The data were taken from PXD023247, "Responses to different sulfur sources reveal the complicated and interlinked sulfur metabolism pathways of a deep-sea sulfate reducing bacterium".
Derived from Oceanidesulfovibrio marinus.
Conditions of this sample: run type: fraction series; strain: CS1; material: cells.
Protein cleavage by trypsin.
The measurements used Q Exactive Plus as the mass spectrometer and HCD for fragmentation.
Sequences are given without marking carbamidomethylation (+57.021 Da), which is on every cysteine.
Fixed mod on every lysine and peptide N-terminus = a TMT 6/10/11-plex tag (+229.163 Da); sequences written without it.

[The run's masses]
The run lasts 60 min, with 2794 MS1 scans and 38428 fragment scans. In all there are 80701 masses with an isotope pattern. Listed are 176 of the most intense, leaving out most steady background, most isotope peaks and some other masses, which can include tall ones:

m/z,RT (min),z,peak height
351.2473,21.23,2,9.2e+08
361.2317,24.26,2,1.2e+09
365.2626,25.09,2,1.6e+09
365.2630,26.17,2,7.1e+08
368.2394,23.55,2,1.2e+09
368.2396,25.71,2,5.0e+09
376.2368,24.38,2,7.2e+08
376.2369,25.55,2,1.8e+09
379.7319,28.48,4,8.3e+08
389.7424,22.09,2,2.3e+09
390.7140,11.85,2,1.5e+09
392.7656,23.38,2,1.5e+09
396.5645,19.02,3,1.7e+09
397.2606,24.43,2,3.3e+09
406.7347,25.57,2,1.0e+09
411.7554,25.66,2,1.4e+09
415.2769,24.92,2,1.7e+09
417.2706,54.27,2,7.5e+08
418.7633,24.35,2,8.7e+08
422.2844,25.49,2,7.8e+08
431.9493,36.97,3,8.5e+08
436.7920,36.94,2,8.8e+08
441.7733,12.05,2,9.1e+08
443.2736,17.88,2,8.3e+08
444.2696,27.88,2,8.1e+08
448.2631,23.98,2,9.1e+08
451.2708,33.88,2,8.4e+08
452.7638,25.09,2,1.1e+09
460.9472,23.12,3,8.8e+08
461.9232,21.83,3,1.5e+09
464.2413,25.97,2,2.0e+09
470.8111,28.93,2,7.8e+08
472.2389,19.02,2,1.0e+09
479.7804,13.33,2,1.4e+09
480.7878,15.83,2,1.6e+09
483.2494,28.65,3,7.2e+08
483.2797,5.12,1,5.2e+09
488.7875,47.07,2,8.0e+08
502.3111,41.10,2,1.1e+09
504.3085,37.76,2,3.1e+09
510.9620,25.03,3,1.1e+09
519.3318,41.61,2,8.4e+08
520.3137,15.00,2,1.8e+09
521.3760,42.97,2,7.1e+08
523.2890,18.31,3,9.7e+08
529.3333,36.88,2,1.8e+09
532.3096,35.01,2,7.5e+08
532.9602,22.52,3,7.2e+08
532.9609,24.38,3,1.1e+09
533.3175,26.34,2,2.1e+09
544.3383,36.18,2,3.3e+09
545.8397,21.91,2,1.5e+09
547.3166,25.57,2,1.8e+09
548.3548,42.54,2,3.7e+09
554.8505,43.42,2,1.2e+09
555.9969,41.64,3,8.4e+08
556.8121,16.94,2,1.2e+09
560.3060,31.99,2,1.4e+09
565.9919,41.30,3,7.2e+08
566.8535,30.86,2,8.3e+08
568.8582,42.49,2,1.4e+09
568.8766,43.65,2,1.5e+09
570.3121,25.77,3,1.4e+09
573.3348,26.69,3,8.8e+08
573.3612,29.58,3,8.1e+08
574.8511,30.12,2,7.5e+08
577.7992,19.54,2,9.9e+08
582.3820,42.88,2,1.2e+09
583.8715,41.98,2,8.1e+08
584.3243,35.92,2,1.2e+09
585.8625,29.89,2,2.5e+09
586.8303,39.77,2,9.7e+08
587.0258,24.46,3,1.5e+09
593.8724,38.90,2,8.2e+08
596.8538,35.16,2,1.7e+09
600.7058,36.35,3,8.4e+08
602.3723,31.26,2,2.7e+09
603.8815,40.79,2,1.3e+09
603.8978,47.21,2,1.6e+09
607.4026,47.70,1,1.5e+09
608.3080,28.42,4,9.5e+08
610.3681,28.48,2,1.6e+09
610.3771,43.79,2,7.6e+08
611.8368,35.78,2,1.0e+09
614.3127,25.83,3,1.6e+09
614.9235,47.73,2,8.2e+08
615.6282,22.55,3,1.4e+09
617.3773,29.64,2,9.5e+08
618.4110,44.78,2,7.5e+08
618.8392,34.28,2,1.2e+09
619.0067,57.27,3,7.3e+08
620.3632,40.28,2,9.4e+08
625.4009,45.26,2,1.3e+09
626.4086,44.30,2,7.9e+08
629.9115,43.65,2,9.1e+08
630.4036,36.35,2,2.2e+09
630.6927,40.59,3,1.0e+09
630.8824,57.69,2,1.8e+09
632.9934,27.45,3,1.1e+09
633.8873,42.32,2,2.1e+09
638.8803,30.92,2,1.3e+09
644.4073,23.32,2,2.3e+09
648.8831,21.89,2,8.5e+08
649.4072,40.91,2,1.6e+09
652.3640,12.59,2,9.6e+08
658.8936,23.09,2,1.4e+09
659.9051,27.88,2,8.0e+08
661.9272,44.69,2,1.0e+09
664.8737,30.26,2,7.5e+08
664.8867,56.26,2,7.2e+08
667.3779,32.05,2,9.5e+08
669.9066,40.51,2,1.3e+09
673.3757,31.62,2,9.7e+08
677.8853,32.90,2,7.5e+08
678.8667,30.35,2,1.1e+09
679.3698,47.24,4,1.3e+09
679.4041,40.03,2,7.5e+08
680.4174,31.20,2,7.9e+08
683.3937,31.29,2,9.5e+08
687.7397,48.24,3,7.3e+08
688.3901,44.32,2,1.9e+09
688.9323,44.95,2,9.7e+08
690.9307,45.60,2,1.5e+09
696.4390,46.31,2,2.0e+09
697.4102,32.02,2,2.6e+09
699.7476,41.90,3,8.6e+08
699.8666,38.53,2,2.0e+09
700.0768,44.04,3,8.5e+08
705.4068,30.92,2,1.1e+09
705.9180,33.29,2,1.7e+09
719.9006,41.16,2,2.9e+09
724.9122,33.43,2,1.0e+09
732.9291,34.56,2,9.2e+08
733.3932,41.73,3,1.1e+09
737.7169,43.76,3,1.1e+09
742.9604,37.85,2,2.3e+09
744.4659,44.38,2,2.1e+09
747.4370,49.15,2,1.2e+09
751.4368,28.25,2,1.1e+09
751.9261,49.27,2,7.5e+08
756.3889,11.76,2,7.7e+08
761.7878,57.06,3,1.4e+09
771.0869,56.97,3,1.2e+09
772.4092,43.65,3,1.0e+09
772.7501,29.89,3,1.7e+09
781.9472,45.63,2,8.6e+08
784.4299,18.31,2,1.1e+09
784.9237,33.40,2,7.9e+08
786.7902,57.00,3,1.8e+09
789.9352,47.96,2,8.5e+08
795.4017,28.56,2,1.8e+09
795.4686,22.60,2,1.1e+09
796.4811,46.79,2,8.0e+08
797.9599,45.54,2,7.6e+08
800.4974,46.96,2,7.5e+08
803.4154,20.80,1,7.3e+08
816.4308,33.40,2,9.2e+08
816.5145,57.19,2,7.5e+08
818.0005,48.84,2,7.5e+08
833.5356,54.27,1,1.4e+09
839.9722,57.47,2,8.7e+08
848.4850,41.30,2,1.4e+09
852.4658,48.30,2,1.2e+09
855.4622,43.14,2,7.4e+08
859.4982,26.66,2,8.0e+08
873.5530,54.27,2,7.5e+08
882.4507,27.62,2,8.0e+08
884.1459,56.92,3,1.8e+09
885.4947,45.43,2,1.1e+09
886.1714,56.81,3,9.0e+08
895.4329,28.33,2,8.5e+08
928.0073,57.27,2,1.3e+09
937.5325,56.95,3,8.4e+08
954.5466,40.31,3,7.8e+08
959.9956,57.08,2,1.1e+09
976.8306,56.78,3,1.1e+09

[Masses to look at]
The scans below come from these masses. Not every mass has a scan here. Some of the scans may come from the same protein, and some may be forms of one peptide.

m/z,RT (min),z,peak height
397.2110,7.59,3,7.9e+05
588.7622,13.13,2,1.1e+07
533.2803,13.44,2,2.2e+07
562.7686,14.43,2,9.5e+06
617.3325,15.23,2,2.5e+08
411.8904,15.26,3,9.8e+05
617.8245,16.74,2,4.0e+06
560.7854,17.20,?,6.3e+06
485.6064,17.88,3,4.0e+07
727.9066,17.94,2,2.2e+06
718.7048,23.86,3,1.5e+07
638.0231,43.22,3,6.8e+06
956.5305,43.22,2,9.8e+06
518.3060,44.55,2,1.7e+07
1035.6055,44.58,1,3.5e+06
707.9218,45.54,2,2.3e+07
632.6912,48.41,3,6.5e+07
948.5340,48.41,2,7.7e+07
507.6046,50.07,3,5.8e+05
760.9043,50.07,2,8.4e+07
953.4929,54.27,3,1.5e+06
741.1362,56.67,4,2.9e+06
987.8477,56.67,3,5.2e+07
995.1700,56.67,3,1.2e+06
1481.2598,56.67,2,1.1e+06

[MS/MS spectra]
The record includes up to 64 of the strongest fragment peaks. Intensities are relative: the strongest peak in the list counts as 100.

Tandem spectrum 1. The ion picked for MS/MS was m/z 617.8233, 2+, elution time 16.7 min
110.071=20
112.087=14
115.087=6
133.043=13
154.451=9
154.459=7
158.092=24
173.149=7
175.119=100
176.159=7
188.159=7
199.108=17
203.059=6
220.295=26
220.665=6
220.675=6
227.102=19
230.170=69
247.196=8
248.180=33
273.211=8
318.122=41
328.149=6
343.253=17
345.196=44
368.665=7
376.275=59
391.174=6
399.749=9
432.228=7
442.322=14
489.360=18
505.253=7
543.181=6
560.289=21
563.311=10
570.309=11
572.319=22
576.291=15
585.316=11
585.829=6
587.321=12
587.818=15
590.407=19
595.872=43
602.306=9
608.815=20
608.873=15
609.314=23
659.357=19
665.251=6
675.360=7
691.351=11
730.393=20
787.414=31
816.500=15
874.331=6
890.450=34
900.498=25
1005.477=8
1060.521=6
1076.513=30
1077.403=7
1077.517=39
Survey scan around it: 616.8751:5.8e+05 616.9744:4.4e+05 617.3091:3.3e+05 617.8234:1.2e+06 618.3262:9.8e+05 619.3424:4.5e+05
Best candidate: N(deam)SQVAGLCR
Match confidence: firm, 99%
From: 2-isopropylmalate synthase (leuA, A0A6P1ZK87)
Ions assigned:
- R-NH3 immonium, 112.09
- C(cam) immonium, 133.04
- y1-NH3, 158.09
- y1, 175.12
- tag ion, 230.17
- y2-NH3, 318.12
- b1, 345.20
- b2, 432.23
- y4, 505.25
- b3, 560.29
- y5, 576.29
- prec-H2O^2+, 608.82
- prec-NH3^2+, 609.31
- b4, 659.36
- y6, 675.36
- b5, 730.39
- b6, 787.41
- y8, 890.45
- b7, 900.50
- b8, 1060.52

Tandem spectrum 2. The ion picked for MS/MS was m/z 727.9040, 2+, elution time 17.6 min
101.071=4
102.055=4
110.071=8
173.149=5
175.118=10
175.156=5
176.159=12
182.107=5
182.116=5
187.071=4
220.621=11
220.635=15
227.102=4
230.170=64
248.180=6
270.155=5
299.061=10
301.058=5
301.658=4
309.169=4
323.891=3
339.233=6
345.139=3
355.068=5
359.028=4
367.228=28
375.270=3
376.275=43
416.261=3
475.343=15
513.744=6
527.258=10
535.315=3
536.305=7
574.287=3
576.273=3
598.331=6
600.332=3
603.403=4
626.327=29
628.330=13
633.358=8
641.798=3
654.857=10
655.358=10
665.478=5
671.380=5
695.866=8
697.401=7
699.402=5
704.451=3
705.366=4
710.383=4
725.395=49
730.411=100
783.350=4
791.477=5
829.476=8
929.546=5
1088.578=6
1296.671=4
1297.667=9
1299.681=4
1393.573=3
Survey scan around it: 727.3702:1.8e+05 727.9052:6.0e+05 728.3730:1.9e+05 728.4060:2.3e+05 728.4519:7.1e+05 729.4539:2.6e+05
Best candidate: HCVVPPCK
Match confidence: firm, 99%
From: Formate dehydrogenase (DQK91_15335, A0A6P1ZEJ8)
Ions assigned:
- H immonium, 110.07
- tag ion, 230.17
- a1, 339.23
- b1, 367.23
- y1, 376.28
- b2, 527.26
- y2, 536.31
- a3, 598.33
- b3, 626.33
- y3, 633.36
- a4, 697.40
- b4, 725.40
- y4, 730.41
- y5, 829.48
- y7, 1088.58

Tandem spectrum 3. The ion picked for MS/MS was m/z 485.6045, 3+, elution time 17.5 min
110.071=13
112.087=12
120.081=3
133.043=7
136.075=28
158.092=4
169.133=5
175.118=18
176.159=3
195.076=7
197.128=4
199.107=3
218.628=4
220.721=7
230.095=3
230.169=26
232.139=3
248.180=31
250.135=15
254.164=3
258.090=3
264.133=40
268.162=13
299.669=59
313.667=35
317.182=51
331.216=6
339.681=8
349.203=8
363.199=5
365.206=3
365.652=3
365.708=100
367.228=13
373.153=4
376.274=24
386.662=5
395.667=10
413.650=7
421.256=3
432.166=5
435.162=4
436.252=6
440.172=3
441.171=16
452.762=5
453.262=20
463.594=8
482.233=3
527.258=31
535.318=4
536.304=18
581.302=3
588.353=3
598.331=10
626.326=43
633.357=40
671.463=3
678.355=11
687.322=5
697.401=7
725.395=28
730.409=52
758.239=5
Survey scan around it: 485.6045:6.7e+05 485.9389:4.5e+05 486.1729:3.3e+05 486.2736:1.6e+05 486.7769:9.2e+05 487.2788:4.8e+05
The same neutral mass as scan 2, at another charge and at about the same time. Shared peaks include scan 2's b1, b2, b3, b4, y1, y2, y3 and y4.
Best candidate: HCVVPPCK
Match confidence: firm, 99%
From: Formate dehydrogenase (DQK91_15335, A0A6P1ZEJ8)
Ions assigned:
- H immonium, 110.07
- C(cam) immonium, 133.04
- VP-CO internal, 169.13
- VP internal, 197.13
- PC-CO internal, 230.10
- tag ion, 230.17
- PC internal, 258.09
- b2^2+, 264.13
- b3^2+, 313.67
- y3^2+, 317.18
- b4^2+, 363.20
- y4^2+, 365.71
- b1, 367.23
- y1, 376.27
- b2, 527.26
- y2, 536.30
- a3, 598.33
- b3, 626.33
- y3, 633.36
- a4, 697.40
- b4, 725.40
- y4, 730.41

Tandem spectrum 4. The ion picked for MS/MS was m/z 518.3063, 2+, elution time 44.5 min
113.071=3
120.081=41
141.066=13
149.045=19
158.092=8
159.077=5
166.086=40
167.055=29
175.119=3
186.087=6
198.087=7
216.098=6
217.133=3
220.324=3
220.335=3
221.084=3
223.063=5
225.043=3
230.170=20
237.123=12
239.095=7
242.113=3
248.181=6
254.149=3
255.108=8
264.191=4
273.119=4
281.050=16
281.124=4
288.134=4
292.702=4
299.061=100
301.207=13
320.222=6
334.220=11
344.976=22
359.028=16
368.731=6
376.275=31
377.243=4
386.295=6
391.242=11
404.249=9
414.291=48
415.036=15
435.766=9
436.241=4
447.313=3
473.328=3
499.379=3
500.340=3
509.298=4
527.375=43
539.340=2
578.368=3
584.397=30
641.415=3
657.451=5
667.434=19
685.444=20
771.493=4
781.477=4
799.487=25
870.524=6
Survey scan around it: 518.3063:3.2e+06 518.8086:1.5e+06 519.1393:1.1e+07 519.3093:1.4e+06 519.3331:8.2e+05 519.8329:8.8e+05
Best candidate: AIIGTNAF
Match confidence: firm, 99%
From: 2-isopropylmalate synthase (leuA, A0A6P1ZK87)
Ions assigned:
- F immonium, 120.08
- y1, 166.09
- tag ion, 230.17
- y2, 237.12
- GTN-H2O internal, 255.11
- GTN internal, 273.12
- b1, 301.21
- a2, 386.30
- b2, 414.29
- a3, 499.38
- prec-H2O^2+, 509.30
- b3, 527.38
- b4, 584.40
- a5, 657.45
- b5-H2O, 667.43
- b5, 685.44
- a6, 771.49
- b6-H2O, 781.48
- b6, 799.49
- b7, 870.52

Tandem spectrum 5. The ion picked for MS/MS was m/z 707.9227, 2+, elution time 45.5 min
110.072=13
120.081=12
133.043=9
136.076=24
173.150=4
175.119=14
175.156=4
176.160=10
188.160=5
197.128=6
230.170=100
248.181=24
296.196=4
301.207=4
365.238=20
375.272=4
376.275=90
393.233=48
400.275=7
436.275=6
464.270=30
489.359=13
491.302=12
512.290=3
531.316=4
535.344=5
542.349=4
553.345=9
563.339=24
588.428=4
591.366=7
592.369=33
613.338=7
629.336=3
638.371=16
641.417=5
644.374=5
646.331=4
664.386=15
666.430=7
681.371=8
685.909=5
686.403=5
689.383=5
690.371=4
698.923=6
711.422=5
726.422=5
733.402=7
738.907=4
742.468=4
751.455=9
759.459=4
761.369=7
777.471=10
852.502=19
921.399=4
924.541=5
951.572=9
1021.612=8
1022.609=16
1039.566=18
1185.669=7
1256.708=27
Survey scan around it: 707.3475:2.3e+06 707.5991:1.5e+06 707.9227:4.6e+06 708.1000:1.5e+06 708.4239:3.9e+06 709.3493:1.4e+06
Best candidate: YAVTLFDK
Match confidence: firm, 99%
From: Trehalose-binding protein (DQK91_15085, A0A6P1ZE86)
Ions assigned:
- F immonium, 120.08
- Y immonium, 136.08
- tag ion, 230.17
- a1, 365.24
- y1, 376.28
- b1, 393.23
- a2, 436.28
- b2, 464.27
- y2, 491.30
- a3, 535.34
- b3, 563.34
- y3, 638.37
- b4, 664.39
- y4, 751.46
- b5-H2O, 759.46
- b5, 777.47
- y5, 852.50
- b6, 924.54
- y6, 951.57
- y7, 1022.61
- b7, 1039.57

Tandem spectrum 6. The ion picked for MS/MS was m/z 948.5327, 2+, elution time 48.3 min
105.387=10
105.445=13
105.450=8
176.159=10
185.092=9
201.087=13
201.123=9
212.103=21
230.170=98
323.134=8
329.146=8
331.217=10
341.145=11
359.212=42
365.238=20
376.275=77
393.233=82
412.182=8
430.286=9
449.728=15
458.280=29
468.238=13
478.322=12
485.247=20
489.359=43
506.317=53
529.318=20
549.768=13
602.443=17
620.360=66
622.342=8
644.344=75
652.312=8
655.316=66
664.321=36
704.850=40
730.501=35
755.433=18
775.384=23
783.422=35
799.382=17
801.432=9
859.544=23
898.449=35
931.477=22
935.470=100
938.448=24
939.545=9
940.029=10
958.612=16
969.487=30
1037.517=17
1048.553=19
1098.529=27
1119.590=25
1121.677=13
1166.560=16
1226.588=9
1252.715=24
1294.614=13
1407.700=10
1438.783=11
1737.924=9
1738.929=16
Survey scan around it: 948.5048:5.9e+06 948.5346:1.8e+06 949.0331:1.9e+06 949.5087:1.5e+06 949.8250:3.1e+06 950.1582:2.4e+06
Best candidate: EVADMYVEGAILK
Match confidence: firm, 99%
From: Formate dehydrogenase (DQK91_15335, A0A6P1ZEJ8)
Ions assigned:
- tag ion, 230.17
- a1, 331.22
- b1, 359.21
- y1, 376.28
- a2, 430.29
- b2, 458.28
- y2, 489.36
- b3, 529.32
- y3, 602.44
- b4, 644.34
- y5, 730.50
- b5, 775.38
- y6, 859.54
- b6, 938.45
- y7, 958.61
- b7, 1037.52
- y8, 1121.68
- b8, 1166.56
- y9, 1252.72
- b10, 1294.61
- b11, 1407.70
- y11, 1438.78
Probably mixed in: YSGDFVAEQTVTTVALPSEDMK (3+, m/z 949.49): y3 622.34, b4 652.31, b5 799.38, b6 898.45, y6 935.47, b7 969.49, y7 1048.55, b8 1098.53, y8 1119.59, b9 1226.59

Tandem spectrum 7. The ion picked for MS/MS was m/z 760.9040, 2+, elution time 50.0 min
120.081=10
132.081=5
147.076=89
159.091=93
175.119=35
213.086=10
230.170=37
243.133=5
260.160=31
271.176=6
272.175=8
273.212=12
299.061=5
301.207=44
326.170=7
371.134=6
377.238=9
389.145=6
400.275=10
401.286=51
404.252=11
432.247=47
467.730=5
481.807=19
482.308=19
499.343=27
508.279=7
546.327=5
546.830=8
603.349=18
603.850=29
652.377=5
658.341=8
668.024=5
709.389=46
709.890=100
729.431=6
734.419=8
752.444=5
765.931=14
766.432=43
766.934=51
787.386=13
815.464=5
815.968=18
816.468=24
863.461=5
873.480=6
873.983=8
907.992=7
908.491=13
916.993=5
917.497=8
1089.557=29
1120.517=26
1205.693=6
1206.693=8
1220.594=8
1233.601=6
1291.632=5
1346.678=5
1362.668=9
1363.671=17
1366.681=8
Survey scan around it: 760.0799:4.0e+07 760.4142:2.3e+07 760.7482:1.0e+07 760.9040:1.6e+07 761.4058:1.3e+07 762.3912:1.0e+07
Best candidate: AMPEEFADLIR
Match confidence: firm, 99%
From: 2-isopropylmalate synthase (leuA, A0A6P1ZK87)
Ions assigned:
- F immonium, 120.08
- y1, 175.12
- tag ion, 230.17
- y2-NH3, 271.18
- a1, 273.21
- b1, 301.21
- y3, 401.29
- a2, 404.25
- b2, 432.25
- b4, 658.34
- y6, 734.42
- b5, 787.39
- y7, 863.46
- y9, 1089.56
- b8, 1120.52
- y10, 1220.59
- b9, 1233.60
- b10, 1346.68

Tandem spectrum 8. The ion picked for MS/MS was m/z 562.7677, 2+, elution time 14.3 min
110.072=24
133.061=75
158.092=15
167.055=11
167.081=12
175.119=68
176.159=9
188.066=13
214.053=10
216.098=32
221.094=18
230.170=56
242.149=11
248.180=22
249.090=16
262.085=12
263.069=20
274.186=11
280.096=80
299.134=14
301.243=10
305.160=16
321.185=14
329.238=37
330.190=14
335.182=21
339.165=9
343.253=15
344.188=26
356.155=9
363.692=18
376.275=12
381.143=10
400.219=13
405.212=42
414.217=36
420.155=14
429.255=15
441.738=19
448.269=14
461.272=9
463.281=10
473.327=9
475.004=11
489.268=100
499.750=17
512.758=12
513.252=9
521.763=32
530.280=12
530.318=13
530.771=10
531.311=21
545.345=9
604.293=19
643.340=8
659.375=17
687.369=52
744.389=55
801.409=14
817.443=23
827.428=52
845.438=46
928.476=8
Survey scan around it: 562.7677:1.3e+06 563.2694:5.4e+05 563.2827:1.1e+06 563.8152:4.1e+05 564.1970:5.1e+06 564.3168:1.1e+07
Best candidate: VCPTGTM(ox)N
Match confidence: firm, 99%
From: Formate dehydrogenase (DQK91_15335, A0A6P1ZEJ8)
Ions assigned:
- y1, 133.06
- y2-CH4SO, 216.10
- tag ion, 230.17
- y2-H2O, 262.09
- y2-NH3, 263.07
- y2, 280.10
- a1, 301.24
- b1, 329.24
- y3, 381.14
- y4-H2O, 420.16
- a2, 461.27
- b2, 489.27
- prec-CH4SO^2+, 530.77
- a4, 659.38
- b4, 687.37
- b5, 744.39
- a6, 817.44
- b6-H2O, 827.43
- b6, 845.44
- b7-CH4SO, 928.48

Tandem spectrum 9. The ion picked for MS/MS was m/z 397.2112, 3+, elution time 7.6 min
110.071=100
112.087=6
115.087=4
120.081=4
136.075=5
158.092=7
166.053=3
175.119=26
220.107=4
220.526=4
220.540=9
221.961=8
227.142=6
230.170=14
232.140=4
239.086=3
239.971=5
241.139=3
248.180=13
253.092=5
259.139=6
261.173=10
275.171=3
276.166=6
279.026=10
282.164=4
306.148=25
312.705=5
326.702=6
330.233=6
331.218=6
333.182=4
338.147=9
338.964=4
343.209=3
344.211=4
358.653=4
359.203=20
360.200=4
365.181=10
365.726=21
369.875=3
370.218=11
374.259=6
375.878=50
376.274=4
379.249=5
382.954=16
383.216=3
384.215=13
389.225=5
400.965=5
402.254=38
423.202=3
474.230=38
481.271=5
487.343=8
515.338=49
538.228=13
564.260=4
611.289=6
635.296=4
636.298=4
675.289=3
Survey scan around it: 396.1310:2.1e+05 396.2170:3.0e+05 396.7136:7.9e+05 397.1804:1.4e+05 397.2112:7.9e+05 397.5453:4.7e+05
Best candidate: TALHDM(ox)TR
Match confidence: firm, 99%
From: Trehalose-binding protein (DQK91_15085, A0A6P1ZE86)
Ions assigned:
- H immonium, 110.07
- R-NH3 immonium, 112.09
- y1-NH3, 158.09
- y1, 175.12
- tag ion, 230.17
- HD internal, 253.09
- y2-NH3, 259.14
- y2, 276.17
- y5-CH4SO^2+, 306.15
- b4^2+, 326.70
- b1, 331.22
- y5^2+, 338.15
- y3-CH4SO, 359.20
- a2, 374.26
- prec-CH4SO^3+, 375.88
- b5^2+, 384.22
- b2, 402.25
- y3, 423.20
- y4-CH4SO, 474.23
- a3, 487.34
- b3, 515.34
- y4, 538.23
- y5-CH4SO, 611.29
- y5, 675.29

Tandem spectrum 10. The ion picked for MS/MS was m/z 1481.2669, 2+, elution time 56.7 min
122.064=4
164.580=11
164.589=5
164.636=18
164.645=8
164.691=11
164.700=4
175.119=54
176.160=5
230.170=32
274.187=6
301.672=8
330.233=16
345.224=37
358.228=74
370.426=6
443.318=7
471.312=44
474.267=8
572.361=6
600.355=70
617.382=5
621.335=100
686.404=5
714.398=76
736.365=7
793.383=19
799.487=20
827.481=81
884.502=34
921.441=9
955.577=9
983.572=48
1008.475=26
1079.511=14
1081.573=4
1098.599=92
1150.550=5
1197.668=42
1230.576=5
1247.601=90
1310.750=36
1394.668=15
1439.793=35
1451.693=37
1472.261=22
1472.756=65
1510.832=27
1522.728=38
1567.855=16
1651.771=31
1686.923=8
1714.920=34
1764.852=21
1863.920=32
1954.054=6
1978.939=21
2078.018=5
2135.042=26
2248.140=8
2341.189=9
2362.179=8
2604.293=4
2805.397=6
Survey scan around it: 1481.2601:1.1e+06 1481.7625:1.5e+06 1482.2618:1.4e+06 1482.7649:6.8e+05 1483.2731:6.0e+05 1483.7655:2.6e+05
Best candidate: QLENLGVDVIEAGFPAASQGDFEAVR
Match confidence: firm, 99%
From: 2-isopropylmalate synthase (leuA, A0A6P1ZK87)
Ions assigned:
- y1, 175.12
- tag ion, 230.17
- y2, 274.19
- a1, 330.23
- y3, 345.22
- b1, 358.23
- a2, 443.32
- b2, 471.31
- y4, 474.27
- a3, 572.36
- b3, 600.36
- y5, 621.34
- a4, 686.40
- b4, 714.40
- y6, 736.37
- y7, 793.38
- a5, 799.49
- b5, 827.48
- b6, 884.50
- y8, 921.44
- a7, 955.58
- b7, 983.57
- y9, 1008.48
- y10, 1079.51
- b8-NH3, 1081.57
- b8, 1098.60
- y11, 1150.55
- b9, 1197.67
- y12-NH3, 1230.58
- y12, 1247.60
- b10, 1310.75
- y13, 1394.67
- b11, 1439.79
- y14, 1451.69
- prec-H2O^2+, 1472.26
- prec-NH3^2+, 1472.76
- b12, 1510.83
- y15, 1522.73
- b13, 1567.86
- y16, 1651.77
- a14, 1686.92
- b14, 1714.92
- y17, 1764.85
- y18, 1863.92
- b17, 1954.05
- y19, 1978.94
- y20, 2078.02
- y21, 2135.04
- y22, 2248.14
- b21, 2341.19
- y23, 2362.18
- y25, 2604.29

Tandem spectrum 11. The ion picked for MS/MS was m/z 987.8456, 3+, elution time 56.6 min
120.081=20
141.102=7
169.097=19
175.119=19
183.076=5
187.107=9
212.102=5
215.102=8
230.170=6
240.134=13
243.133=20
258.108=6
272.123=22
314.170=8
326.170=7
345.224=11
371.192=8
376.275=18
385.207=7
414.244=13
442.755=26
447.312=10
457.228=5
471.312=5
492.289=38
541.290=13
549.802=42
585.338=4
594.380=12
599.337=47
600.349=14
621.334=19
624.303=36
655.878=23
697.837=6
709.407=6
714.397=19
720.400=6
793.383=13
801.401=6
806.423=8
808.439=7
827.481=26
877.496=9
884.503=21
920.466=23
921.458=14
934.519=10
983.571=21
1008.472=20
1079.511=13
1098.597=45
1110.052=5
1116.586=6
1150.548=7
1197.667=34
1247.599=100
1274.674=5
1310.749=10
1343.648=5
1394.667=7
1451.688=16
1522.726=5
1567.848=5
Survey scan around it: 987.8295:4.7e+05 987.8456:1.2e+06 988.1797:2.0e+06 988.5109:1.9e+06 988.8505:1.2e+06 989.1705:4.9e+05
Same neutral mass as scan 10, at another charge and at about the same time. Shared peaks include scan 10's y7, y9, y10, y11, y12, y13, y14 and y15.
Best candidate: QLENLGVDVIEAGFPAASQGDFEAVR
Match confidence: firm, 99%
From: 2-isopropylmalate synthase (leuA, A0A6P1ZK87)
Ions assigned:
- F immonium, 120.08
- PA-CO internal, 141.10
- PA internal, 169.10
- y1, 175.12
- VD-CO internal, 187.11
- VD internal, 215.10
- tag ion, 230.17
- PAA internal, 240.13
- LE internal, 243.13
- EAG internal, 258.11
- GVD internal, 272.12
- VDV internal, 314.17
- y3, 345.22
- GVDV internal, 371.19
- LGVD internal, 385.21
- DVIE internal, 457.23
- b2, 471.31
- b3, 600.35
- y5, 621.33
- y12^2+, 624.30
- y13^2+, 697.84
- b4, 714.40
- y7, 793.38
- b5, 827.48
- b6, 884.50
- b7, 983.57
- y9, 1008.47
- y10, 1079.51
- b8, 1098.60
- y11, 1150.55
- b9, 1197.67
- y12, 1247.60
- b10, 1310.75
- y13, 1394.67
- y14, 1451.69
- y15, 1522.73
- b13, 1567.85

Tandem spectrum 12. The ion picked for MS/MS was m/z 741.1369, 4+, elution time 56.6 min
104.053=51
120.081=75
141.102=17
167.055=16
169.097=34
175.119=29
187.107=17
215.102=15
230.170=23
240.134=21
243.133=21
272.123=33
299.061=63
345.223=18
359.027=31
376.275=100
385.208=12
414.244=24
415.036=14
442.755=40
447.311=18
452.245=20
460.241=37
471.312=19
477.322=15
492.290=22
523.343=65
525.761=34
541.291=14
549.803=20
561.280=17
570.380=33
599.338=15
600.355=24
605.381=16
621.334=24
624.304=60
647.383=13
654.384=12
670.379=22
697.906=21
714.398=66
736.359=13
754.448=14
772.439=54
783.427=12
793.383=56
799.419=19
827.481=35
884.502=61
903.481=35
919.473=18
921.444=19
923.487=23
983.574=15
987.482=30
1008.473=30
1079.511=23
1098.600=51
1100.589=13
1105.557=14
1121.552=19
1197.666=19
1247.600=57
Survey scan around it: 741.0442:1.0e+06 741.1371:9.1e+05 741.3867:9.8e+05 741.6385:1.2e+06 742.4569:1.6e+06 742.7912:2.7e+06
Same neutral mass as scan 10, in a different charge state and at about the same time. The peaks in common include that scan's y3, y5, y6, y7, y8, y9, y10 and y12.
Best candidate: QLENLGVDVIEAGFPAASQGDFEAVR
Match confidence: firm, 98%
From: 2-isopropylmalate synthase (leuA, A0A6P1ZK87)
Ions assigned:
- F immonium, 120.08
- y1, 175.12
- tag ion, 230.17
- PAA internal, 240.13
- GVD internal, 272.12
- y3, 345.22
- LGVD internal, 385.21
- b2, 471.31
- b3, 600.36
- y5, 621.33
- y12^2+, 624.30
- b4, 714.40
- y6, 736.36
- y7, 793.38
- b5, 827.48
- b6, 884.50
- y8, 921.44
- b7, 983.57
- y9, 1008.47
- y10, 1079.51
- b8, 1098.60
- b9, 1197.67
- y12, 1247.60

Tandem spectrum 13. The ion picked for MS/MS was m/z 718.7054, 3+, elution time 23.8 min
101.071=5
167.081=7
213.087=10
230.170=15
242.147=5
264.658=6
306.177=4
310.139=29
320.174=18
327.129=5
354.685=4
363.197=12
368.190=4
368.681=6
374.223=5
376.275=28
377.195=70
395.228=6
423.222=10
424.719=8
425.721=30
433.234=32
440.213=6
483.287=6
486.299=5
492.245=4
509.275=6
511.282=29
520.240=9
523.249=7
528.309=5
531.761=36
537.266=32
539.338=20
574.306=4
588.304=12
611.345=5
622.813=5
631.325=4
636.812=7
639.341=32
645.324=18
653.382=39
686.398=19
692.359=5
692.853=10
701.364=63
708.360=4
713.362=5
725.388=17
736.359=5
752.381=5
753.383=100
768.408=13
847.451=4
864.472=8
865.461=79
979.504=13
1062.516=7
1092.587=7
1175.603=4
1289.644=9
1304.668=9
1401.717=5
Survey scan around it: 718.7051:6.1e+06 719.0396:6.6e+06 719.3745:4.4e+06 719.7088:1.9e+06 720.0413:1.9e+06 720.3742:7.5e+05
Best candidate: GSHQNPPDLNPN(deam)NYK
Match confidence: firm, 98%
From: Formate dehydrogenase (DQK91_15335, A0A6P1ZEJ8)
Ions assigned:
- Q immonium, 101.07
- PD internal, 213.09
- tag ion, 230.17
- PPD internal, 310.14
- b4^2+, 320.17
- NPN(deam) internal, 327.13
- b5-H2O^2+, 368.19
- b5-NH3^2+, 368.68
- b2, 374.22
- y1, 376.28
- b5^2+, 377.20
- PPDL internal, 423.22
- y5-NH3^2+, 424.72
- b6^2+, 425.72
- y5^2+, 433.23
- PDLN internal, 440.21
- a3, 483.29
- b3, 511.28
- b8-NH3^2+, 523.25
- b8^2+, 531.76
- PPDLN internal, 537.27
- y2, 539.34
- b9^2+, 588.30
- a4, 611.35
- b10-NH3^2+, 636.81
- b4, 639.34
- b10^2+, 645.32
- y3, 653.38
- y10-H2O^2+, 692.36
- y10-NH3^2+, 692.85
- y10^2+, 701.36
- a5, 725.39
- b5-NH3, 736.36
- b5, 753.38
- y4, 768.41
- y5, 865.46
- y6, 979.50
- b8, 1062.52
- y7, 1092.59
- b9, 1175.60
- b10, 1289.64
- y9, 1304.67
- y10, 1401.72

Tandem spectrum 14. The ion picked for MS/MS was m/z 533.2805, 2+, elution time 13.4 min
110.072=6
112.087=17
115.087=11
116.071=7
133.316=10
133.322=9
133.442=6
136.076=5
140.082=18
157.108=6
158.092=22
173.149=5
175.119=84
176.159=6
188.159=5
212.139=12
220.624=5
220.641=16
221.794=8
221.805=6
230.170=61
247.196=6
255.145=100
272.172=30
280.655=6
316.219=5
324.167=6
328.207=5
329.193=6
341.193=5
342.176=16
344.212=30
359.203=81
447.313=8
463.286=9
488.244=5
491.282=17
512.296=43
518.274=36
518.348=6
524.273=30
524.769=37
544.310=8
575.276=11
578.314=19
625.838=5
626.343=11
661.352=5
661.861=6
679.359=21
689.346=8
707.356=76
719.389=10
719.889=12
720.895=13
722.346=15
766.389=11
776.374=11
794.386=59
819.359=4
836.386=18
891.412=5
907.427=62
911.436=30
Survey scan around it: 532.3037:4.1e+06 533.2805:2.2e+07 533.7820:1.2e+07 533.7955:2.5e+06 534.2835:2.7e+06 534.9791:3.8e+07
Best candidate: NFSESPR
Match confidence: firm, 99%
From: TetR/AcrR family transcriptional regulator (DQK91_06220, A0A6P1ZM42)
Ions assigned:
- R-NH3 immonium, 112.09
- y1-H2O, 157.11
- y1-NH3, 158.09
- y1, 175.12
- tag ion, 230.17
- y2-NH3, 255.15
- y2, 272.17
- a1, 316.22
- y3-H2O, 341.19
- y3-NH3, 342.18
- b1, 344.21
- y3, 359.20
- a2, 463.29
- y4, 488.24
- b2, 491.28
- prec-H2O^2+, 524.27
- prec-NH3^2+, 524.77
- y5, 575.28
- b3, 578.31
- a4, 679.36
- b4-H2O, 689.35
- b4, 707.36
- y6, 722.35
- a5, 766.39
- b5-H2O, 776.37
- b5, 794.39

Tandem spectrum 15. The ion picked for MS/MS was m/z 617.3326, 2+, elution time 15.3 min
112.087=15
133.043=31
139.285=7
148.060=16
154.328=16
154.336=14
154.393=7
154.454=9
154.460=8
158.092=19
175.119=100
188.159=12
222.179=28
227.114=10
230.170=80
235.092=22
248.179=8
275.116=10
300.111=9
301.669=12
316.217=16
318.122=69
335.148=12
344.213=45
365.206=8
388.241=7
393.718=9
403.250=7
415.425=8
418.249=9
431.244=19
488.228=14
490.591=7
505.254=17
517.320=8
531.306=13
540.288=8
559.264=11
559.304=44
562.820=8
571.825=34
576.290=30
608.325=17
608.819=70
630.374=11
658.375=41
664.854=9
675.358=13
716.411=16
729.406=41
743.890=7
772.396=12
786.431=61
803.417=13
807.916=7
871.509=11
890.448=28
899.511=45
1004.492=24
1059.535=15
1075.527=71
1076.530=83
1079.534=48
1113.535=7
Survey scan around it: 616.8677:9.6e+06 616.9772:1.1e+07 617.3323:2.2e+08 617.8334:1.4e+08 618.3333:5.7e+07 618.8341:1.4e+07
Against scan 1, the neutral mass is about 0.98 Da lighter. The peaks in common include that scan's y1, y4, y5, y6 and y8. Shifted by that mass: that scan's b1 to 344.21, b2 to 431.24, b3 to 559.30, b4 to 658.38, b5 to 729.41.
Best candidate: NSQVAGLCR
Match confidence: firm, 99%
From: 2-isopropylmalate synthase (leuA, A0A6P1ZK87)
Ions assigned:
- R-NH3 immonium, 112.09
- C(cam) immonium, 133.04
- y1-NH3, 158.09
- y1, 175.12
- tag ion, 230.17
- a1, 316.22
- y2-NH3, 318.12
- y2, 335.15
- b1, 344.21
- a2, 403.25
- b2, 431.24
- y4-NH3, 488.23
- y4, 505.25
- a3, 531.31
- y5-NH3, 559.26
- b3, 559.30
- y5, 576.29
- prec-H2O^2+, 608.33
- prec-NH3^2+, 608.82
- a4, 630.37
- b4, 658.38
- y6, 675.36
- b5, 729.41
- b6, 786.43
- y7, 803.42
- y8, 890.45
- b7, 899.51
- b8, 1059.54

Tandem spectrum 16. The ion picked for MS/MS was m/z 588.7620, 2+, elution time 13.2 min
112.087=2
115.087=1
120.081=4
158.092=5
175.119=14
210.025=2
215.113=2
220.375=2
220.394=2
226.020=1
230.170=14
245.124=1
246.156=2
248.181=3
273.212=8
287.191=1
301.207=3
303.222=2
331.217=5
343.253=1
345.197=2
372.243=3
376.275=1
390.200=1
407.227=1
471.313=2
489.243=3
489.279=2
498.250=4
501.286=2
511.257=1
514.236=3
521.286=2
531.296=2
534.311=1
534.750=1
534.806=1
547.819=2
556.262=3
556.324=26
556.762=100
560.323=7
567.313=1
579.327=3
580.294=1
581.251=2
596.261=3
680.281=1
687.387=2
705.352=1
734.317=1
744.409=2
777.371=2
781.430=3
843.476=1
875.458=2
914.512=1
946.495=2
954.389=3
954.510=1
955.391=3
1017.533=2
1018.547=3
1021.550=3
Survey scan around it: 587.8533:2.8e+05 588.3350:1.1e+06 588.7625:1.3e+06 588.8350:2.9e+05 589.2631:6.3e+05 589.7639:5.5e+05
Best candidate: CTM(ox)CFGR
Match confidence: good, 90%
From: Formate dehydrogenase (DQK91_15335, A0A6P1ZEJ8)
Ions assigned:
- R-NH3 immonium, 112.09
- F immonium, 120.08
- y1-NH3, 158.09
- y1, 175.12
- y2-NH3, 215.11
- tag ion, 230.17
- b1, 390.20
- prec-CH4SO^2+, 556.76
- b4-CH4SO, 734.32

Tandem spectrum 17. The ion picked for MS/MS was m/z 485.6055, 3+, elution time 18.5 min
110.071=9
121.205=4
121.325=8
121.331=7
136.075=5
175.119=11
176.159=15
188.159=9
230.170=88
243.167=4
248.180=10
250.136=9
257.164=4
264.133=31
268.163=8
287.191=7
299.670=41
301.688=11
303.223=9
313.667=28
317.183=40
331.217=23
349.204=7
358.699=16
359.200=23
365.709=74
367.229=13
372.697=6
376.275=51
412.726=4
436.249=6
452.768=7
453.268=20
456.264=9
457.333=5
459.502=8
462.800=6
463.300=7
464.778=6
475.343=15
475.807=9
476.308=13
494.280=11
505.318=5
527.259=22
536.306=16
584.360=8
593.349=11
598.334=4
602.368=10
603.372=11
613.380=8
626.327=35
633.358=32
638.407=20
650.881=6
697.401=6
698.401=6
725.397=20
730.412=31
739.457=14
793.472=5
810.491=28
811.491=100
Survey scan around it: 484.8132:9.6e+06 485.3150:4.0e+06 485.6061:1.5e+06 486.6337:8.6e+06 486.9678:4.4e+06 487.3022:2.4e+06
Same neutral mass as scan 2, in a different charge state. Recurring here: scan 2's b1, b2, b3, b4, y1, y2, y3 and y4.
Best candidate: HCVVPPCK
Match confidence: firm, 99%
From: Formate dehydrogenase (DQK91_15335, A0A6P1ZEJ8)
Ions assigned:
- H immonium, 110.07
- tag ion, 230.17
- b2^2+, 264.13
- b3^2+, 313.67
- y3^2+, 317.18
- y4^2+, 365.71
- b1, 367.23
- y1, 376.28
- y6-NH3^2+, 456.26
- y6^2+, 464.78
- b2, 527.26
- y2, 536.31
- a3, 598.33
- b3, 626.33
- y3, 633.36
- a4, 697.40
- b4, 725.40
- y4, 730.41

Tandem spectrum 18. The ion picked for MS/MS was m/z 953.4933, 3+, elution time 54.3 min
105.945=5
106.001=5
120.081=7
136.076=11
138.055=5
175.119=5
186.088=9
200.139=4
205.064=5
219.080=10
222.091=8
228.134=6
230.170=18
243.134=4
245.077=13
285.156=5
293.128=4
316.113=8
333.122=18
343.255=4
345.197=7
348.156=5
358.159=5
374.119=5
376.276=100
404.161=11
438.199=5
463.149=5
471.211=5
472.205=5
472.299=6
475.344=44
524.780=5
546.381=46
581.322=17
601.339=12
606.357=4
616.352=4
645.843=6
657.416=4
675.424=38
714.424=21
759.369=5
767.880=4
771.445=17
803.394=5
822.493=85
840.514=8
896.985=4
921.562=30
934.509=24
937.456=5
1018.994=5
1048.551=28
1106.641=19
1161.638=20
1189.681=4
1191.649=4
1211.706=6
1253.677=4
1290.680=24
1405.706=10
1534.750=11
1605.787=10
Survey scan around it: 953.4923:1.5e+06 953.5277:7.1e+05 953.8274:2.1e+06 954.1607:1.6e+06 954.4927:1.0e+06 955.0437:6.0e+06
Best candidate: LEELGYNLEDEAM(ox)GQVFEAVK
Match confidence: firm, 99%
From: 2-isopropylmalate synthase (leuA, A0A6P1ZK87)
Ions assigned:
- F immonium, 120.08
- Y immonium, 136.08
- GQ internal, 186.09
- NL-CO internal, 200.14
- M(ox)G internal, 205.06
- AM(ox) internal, 219.08
- NL internal, 228.13
- tag ion, 230.17
- EL internal, 243.13
- ED internal, 245.08
- GQV internal, 285.16
- DEA internal, 316.11
- M(ox)GQ internal, 333.12
- b1, 343.26
- FEA internal, 348.16
- LED internal, 358.16
- EDE internal, 374.12
- y1, 376.28
- AM(ox)GQ internal, 404.16
- DEAM(ox) internal, 463.15
- NLED internal, 472.21
- b2, 472.30
- y2, 475.34
- y3, 546.38
- b3, 601.34
- y4-H2O, 657.42
- y4, 675.42
- b4, 714.42
- b5, 771.45
- y5, 822.49
- y6, 921.56
- b6, 934.51
- b7, 1048.55
- y8, 1106.64
- b8, 1161.64
- y9-CH4SO, 1189.68
- y9, 1253.68
- b9, 1290.68
- b10, 1405.71
- b11, 1534.75
- b12, 1605.79

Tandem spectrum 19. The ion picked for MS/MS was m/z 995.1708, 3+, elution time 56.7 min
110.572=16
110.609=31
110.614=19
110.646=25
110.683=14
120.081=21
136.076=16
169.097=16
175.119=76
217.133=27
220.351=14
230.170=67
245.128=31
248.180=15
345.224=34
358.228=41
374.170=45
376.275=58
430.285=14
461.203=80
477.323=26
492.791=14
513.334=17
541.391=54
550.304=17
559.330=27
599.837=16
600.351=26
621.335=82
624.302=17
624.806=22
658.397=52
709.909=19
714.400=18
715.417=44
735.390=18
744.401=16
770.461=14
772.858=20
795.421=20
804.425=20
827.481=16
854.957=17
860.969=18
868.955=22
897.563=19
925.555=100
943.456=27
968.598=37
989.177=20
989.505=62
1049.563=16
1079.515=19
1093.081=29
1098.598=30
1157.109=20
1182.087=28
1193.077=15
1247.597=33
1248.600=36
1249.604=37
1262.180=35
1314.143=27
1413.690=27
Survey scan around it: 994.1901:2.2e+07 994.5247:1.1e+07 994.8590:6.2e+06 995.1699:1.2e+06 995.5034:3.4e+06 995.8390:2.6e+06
Best candidate: QLENLGVDVIEAGFPAASQGDFEAVR and a sodium ion in place of a proton (+21.982 Da), position not fixed by the fragments
Match confidence: tentative, 40%
Next best: none of these, tentative, 60%
From: 2-isopropylmalate synthase (leuA, A0A6P1ZK87), if the peptide is right
Ions assigned:
- F immonium, 120.08
- y1, 175.12
- tag ion, 230.17
- y3, 345.22
- b1, 358.23
- b3, 600.35
- y5, 621.34
- y12^2+, 624.30
- y12^2+ isotope, 624.81
- b4, 714.40
- b5, 827.48
- y18^2+, 943.46
- y10, 1079.52
- b8, 1098.60
- y12, 1247.60
- y12 isotope, 1248.60
- y12 2nd isotope, 1249.60

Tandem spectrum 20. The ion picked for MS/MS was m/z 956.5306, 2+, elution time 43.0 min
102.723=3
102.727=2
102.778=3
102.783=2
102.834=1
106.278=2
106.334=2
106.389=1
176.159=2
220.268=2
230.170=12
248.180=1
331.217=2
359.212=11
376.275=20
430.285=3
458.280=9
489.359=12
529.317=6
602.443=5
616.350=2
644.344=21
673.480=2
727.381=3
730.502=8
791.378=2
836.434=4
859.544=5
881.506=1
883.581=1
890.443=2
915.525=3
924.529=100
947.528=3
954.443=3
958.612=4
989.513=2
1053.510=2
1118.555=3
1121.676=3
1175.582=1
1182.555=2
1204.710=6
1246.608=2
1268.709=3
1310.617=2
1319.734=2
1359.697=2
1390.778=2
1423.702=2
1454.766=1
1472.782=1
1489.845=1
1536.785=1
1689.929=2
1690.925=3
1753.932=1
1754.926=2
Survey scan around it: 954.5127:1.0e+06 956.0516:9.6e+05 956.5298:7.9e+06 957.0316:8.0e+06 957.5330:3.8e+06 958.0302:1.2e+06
Against scan 6, the neutral mass is about 16.00 Da heavier. Recurring here: scan 6's b4, y1, y2, y3, y5, y6, y7 and y8. Moved by the same mass: scan 6's b5 to 791.38, b6 to 954.44, b7 to 1053.51, b8 to 1182.56, b10 to 1310.62.
Best candidate: EVADM(ox)YVEGAILK
Match confidence: firm, 99%
From: Formate dehydrogenase (DQK91_15335, A0A6P1ZEJ8)
Ions assigned:
- tag ion, 230.17
- a1, 331.22
- b1, 359.21
- y1, 376.28
- a2, 430.29
- b2, 458.28
- y2, 489.36
- b3, 529.32
- y3, 602.44
- a4, 616.35
- b4, 644.34
- y4, 673.48
- b5-CH4SO, 727.38
- y5, 730.50
- b5, 791.38
- y6, 859.54
- b6-CH4SO, 890.44
- prec-CH4SO^2+, 924.53
- prec-H2O^2+, 947.53
- b6, 954.44
- y7, 958.61
- b7-CH4SO, 989.51
- b7, 1053.51
- b8-CH4SO, 1118.56
- y8, 1121.68
- b9-CH4SO, 1175.58
- b8, 1182.56
- y9-CH4SO, 1204.71
- b10-CH4SO, 1246.61
- y9, 1268.71
- b10, 1310.62
- y10-CH4SO, 1319.73
- b11-CH4SO, 1359.70
- y11-CH4SO, 1390.78
- b11, 1423.70
- y11, 1454.77
- b12-CH4SO, 1472.78
- y12-CH4SO, 1489.85
- b12, 1536.79

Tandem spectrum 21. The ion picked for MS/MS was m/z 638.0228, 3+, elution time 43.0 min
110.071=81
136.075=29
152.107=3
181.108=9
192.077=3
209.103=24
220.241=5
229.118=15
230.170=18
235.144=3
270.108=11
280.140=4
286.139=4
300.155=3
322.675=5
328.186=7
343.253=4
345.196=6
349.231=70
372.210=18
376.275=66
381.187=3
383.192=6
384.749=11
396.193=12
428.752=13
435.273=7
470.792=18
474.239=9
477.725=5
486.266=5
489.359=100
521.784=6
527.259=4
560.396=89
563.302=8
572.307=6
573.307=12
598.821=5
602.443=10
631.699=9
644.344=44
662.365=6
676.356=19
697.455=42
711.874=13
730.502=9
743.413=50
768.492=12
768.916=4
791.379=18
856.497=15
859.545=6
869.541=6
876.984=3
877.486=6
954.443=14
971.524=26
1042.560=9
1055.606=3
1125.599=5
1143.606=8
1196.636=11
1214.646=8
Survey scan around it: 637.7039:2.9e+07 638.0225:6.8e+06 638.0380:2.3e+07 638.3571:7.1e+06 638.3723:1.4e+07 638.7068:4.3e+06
Same neutral mass as scan 20, at another charge and at about the same time. The peaks in common include scan 20's b4, b5, b6, y1, y2, y3, y5 and y6.
Best candidate: EVADM(ox)YVEGAILK
Match confidence: firm, 98%
From: Formate dehydrogenase (DQK91_15335, A0A6P1ZEJ8)
Ions assigned:
- Y immonium, 136.08
- tag ion, 230.17
- VAD internal, 286.14
- y1, 376.28
- y2, 489.36
- y3, 602.44
- b4, 644.34
- y5, 730.50
- y12-NH3^2+, 768.92
- b5, 791.38
- y6, 859.55
- b6, 954.44
Probably mixed in: DEVAVLDATAHALK (3+, m/z 637.70): b2 474.24, y3 560.40, b3 573.31, y4 697.46, b5 743.41, y5 768.49, b6 856.50, y6 869.54, b7 971.52, b8 1042.56, y8 1055.61, b9 1143.61, b10 1214.65

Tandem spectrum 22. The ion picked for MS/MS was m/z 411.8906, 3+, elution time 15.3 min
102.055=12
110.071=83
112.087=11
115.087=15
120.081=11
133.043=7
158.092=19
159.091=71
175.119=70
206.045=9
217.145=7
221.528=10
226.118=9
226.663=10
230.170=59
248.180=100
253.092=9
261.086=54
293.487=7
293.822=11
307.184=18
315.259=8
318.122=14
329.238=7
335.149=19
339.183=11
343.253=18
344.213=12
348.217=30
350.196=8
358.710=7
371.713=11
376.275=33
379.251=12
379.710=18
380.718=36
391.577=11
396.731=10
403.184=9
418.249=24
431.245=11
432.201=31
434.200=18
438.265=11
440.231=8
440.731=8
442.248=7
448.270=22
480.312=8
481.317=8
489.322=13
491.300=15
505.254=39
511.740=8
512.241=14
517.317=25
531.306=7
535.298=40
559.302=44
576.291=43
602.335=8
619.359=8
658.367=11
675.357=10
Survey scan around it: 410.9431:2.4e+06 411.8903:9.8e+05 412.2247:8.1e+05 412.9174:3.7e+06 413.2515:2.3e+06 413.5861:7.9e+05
The same neutral mass as scan 15, at another charge and at about the same time. The peaks in common include scan 15's b2, b3, b4, y1, y2, y4, y5 and y6.
Best candidate: NSQVAGLCR
Match confidence: firm, 99%
From: 2-isopropylmalate synthase (leuA, A0A6P1ZK87)
Ions assigned:
- R-NH3 immonium, 112.09
- C(cam) immonium, 133.04
- y1-NH3, 158.09
- y1, 175.12
- tag ion, 230.17
- y2-NH3, 318.12
- y2, 335.15
- b1, 344.21
- b2, 431.25
- y4, 505.25
- a3, 531.31
- b3, 559.30
- y5, 576.29
- b4, 658.37
- y6, 675.36

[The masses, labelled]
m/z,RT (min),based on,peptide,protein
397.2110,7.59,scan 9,TALHDM(ox)TR,Trehalose-binding protein (A0A6P1ZE86)
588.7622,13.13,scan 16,CTM(ox)CFGR,Formate dehydrogenase (A0A6P1ZEJ8)
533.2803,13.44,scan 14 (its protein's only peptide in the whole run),NFSESPR,TetR/AcrR family transcriptional regulator (A0A6P1ZM42) (rests on one peptide)
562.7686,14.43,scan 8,VCPTGTM(ox)N,Formate dehydrogenase (A0A6P1ZEJ8)
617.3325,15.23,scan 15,NSQVAGLCR,leuA
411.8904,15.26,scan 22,NSQVAGLCR,leuA
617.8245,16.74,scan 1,N(deam)SQVAGLCR,leuA
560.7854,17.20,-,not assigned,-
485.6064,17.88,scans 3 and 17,HCVVPPCK,Formate dehydrogenase (A0A6P1ZEJ8)
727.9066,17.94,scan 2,HCVVPPCK,Formate dehydrogenase (A0A6P1ZEJ8)
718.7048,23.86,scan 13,GSHQNPPDLNPN(deam)NYK,Formate dehydrogenase (A0A6P1ZEJ8)
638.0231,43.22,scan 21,EVADM(ox)YVEGAILK,Formate dehydrogenase (A0A6P1ZEJ8)
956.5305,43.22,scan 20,EVADM(ox)YVEGAILK,Formate dehydrogenase (A0A6P1ZEJ8)
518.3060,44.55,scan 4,AIIGTNAF,leuA
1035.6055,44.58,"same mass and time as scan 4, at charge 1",AIIGTNAF,leuA
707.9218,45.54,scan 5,YAVTLFDK,Trehalose-binding protein (A0A6P1ZE86)
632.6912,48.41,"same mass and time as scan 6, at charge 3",EVADMYVEGAILK,Formate dehydrogenase (A0A6P1ZEJ8)
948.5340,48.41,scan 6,EVADMYVEGAILK,Formate dehydrogenase (A0A6P1ZEJ8)
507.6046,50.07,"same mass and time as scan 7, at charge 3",AMPEEFADLIR,leuA
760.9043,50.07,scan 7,AMPEEFADLIR,leuA
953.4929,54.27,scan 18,LEELGYNLEDEAM(ox)GQVFEAVK,leuA
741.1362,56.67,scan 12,QLENLGVDVIEAGFPAASQGDFEAVR,leuA
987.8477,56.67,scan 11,QLENLGVDVIEAGFPAASQGDFEAVR,leuA
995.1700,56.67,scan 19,QLENLGVDVIEAGFPAASQGDFEAVR with a sodium ion in place of a proton (+21.982 Da) (unlocalised) (only a guess),"leuA, if the peptide is right"
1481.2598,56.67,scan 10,QLENLGVDVIEAGFPAASQGDFEAVR,leuA

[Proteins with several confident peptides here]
- Scans 1, 4, 7, 10, 11, 12, 15, 18 and 22: 5 peptides of 2-isopropylmalate synthase (leuA, A0A6P1ZK87). These scans cover residues 34-59, 67-75, 175-185, 286-293 and 341-361 of its 509 residues. Scan 19 may belong here too.
- Scans 2, 3, 6, 8, 13, 16, 17, 20 and 21: 5 peptides of Formate dehydrogenase (DQK91_15335, A0A6P1ZEJ8). These scans cover residues 37-51, 76-96, 141-147 and 159-166 of its 244 residues.
- Scans 5 and 9: 2 peptides of Trehalose-binding protein (DQK91_15085, A0A6P1ZE86). These scans cover residues 81-88 and 222-229 of its 557 residues.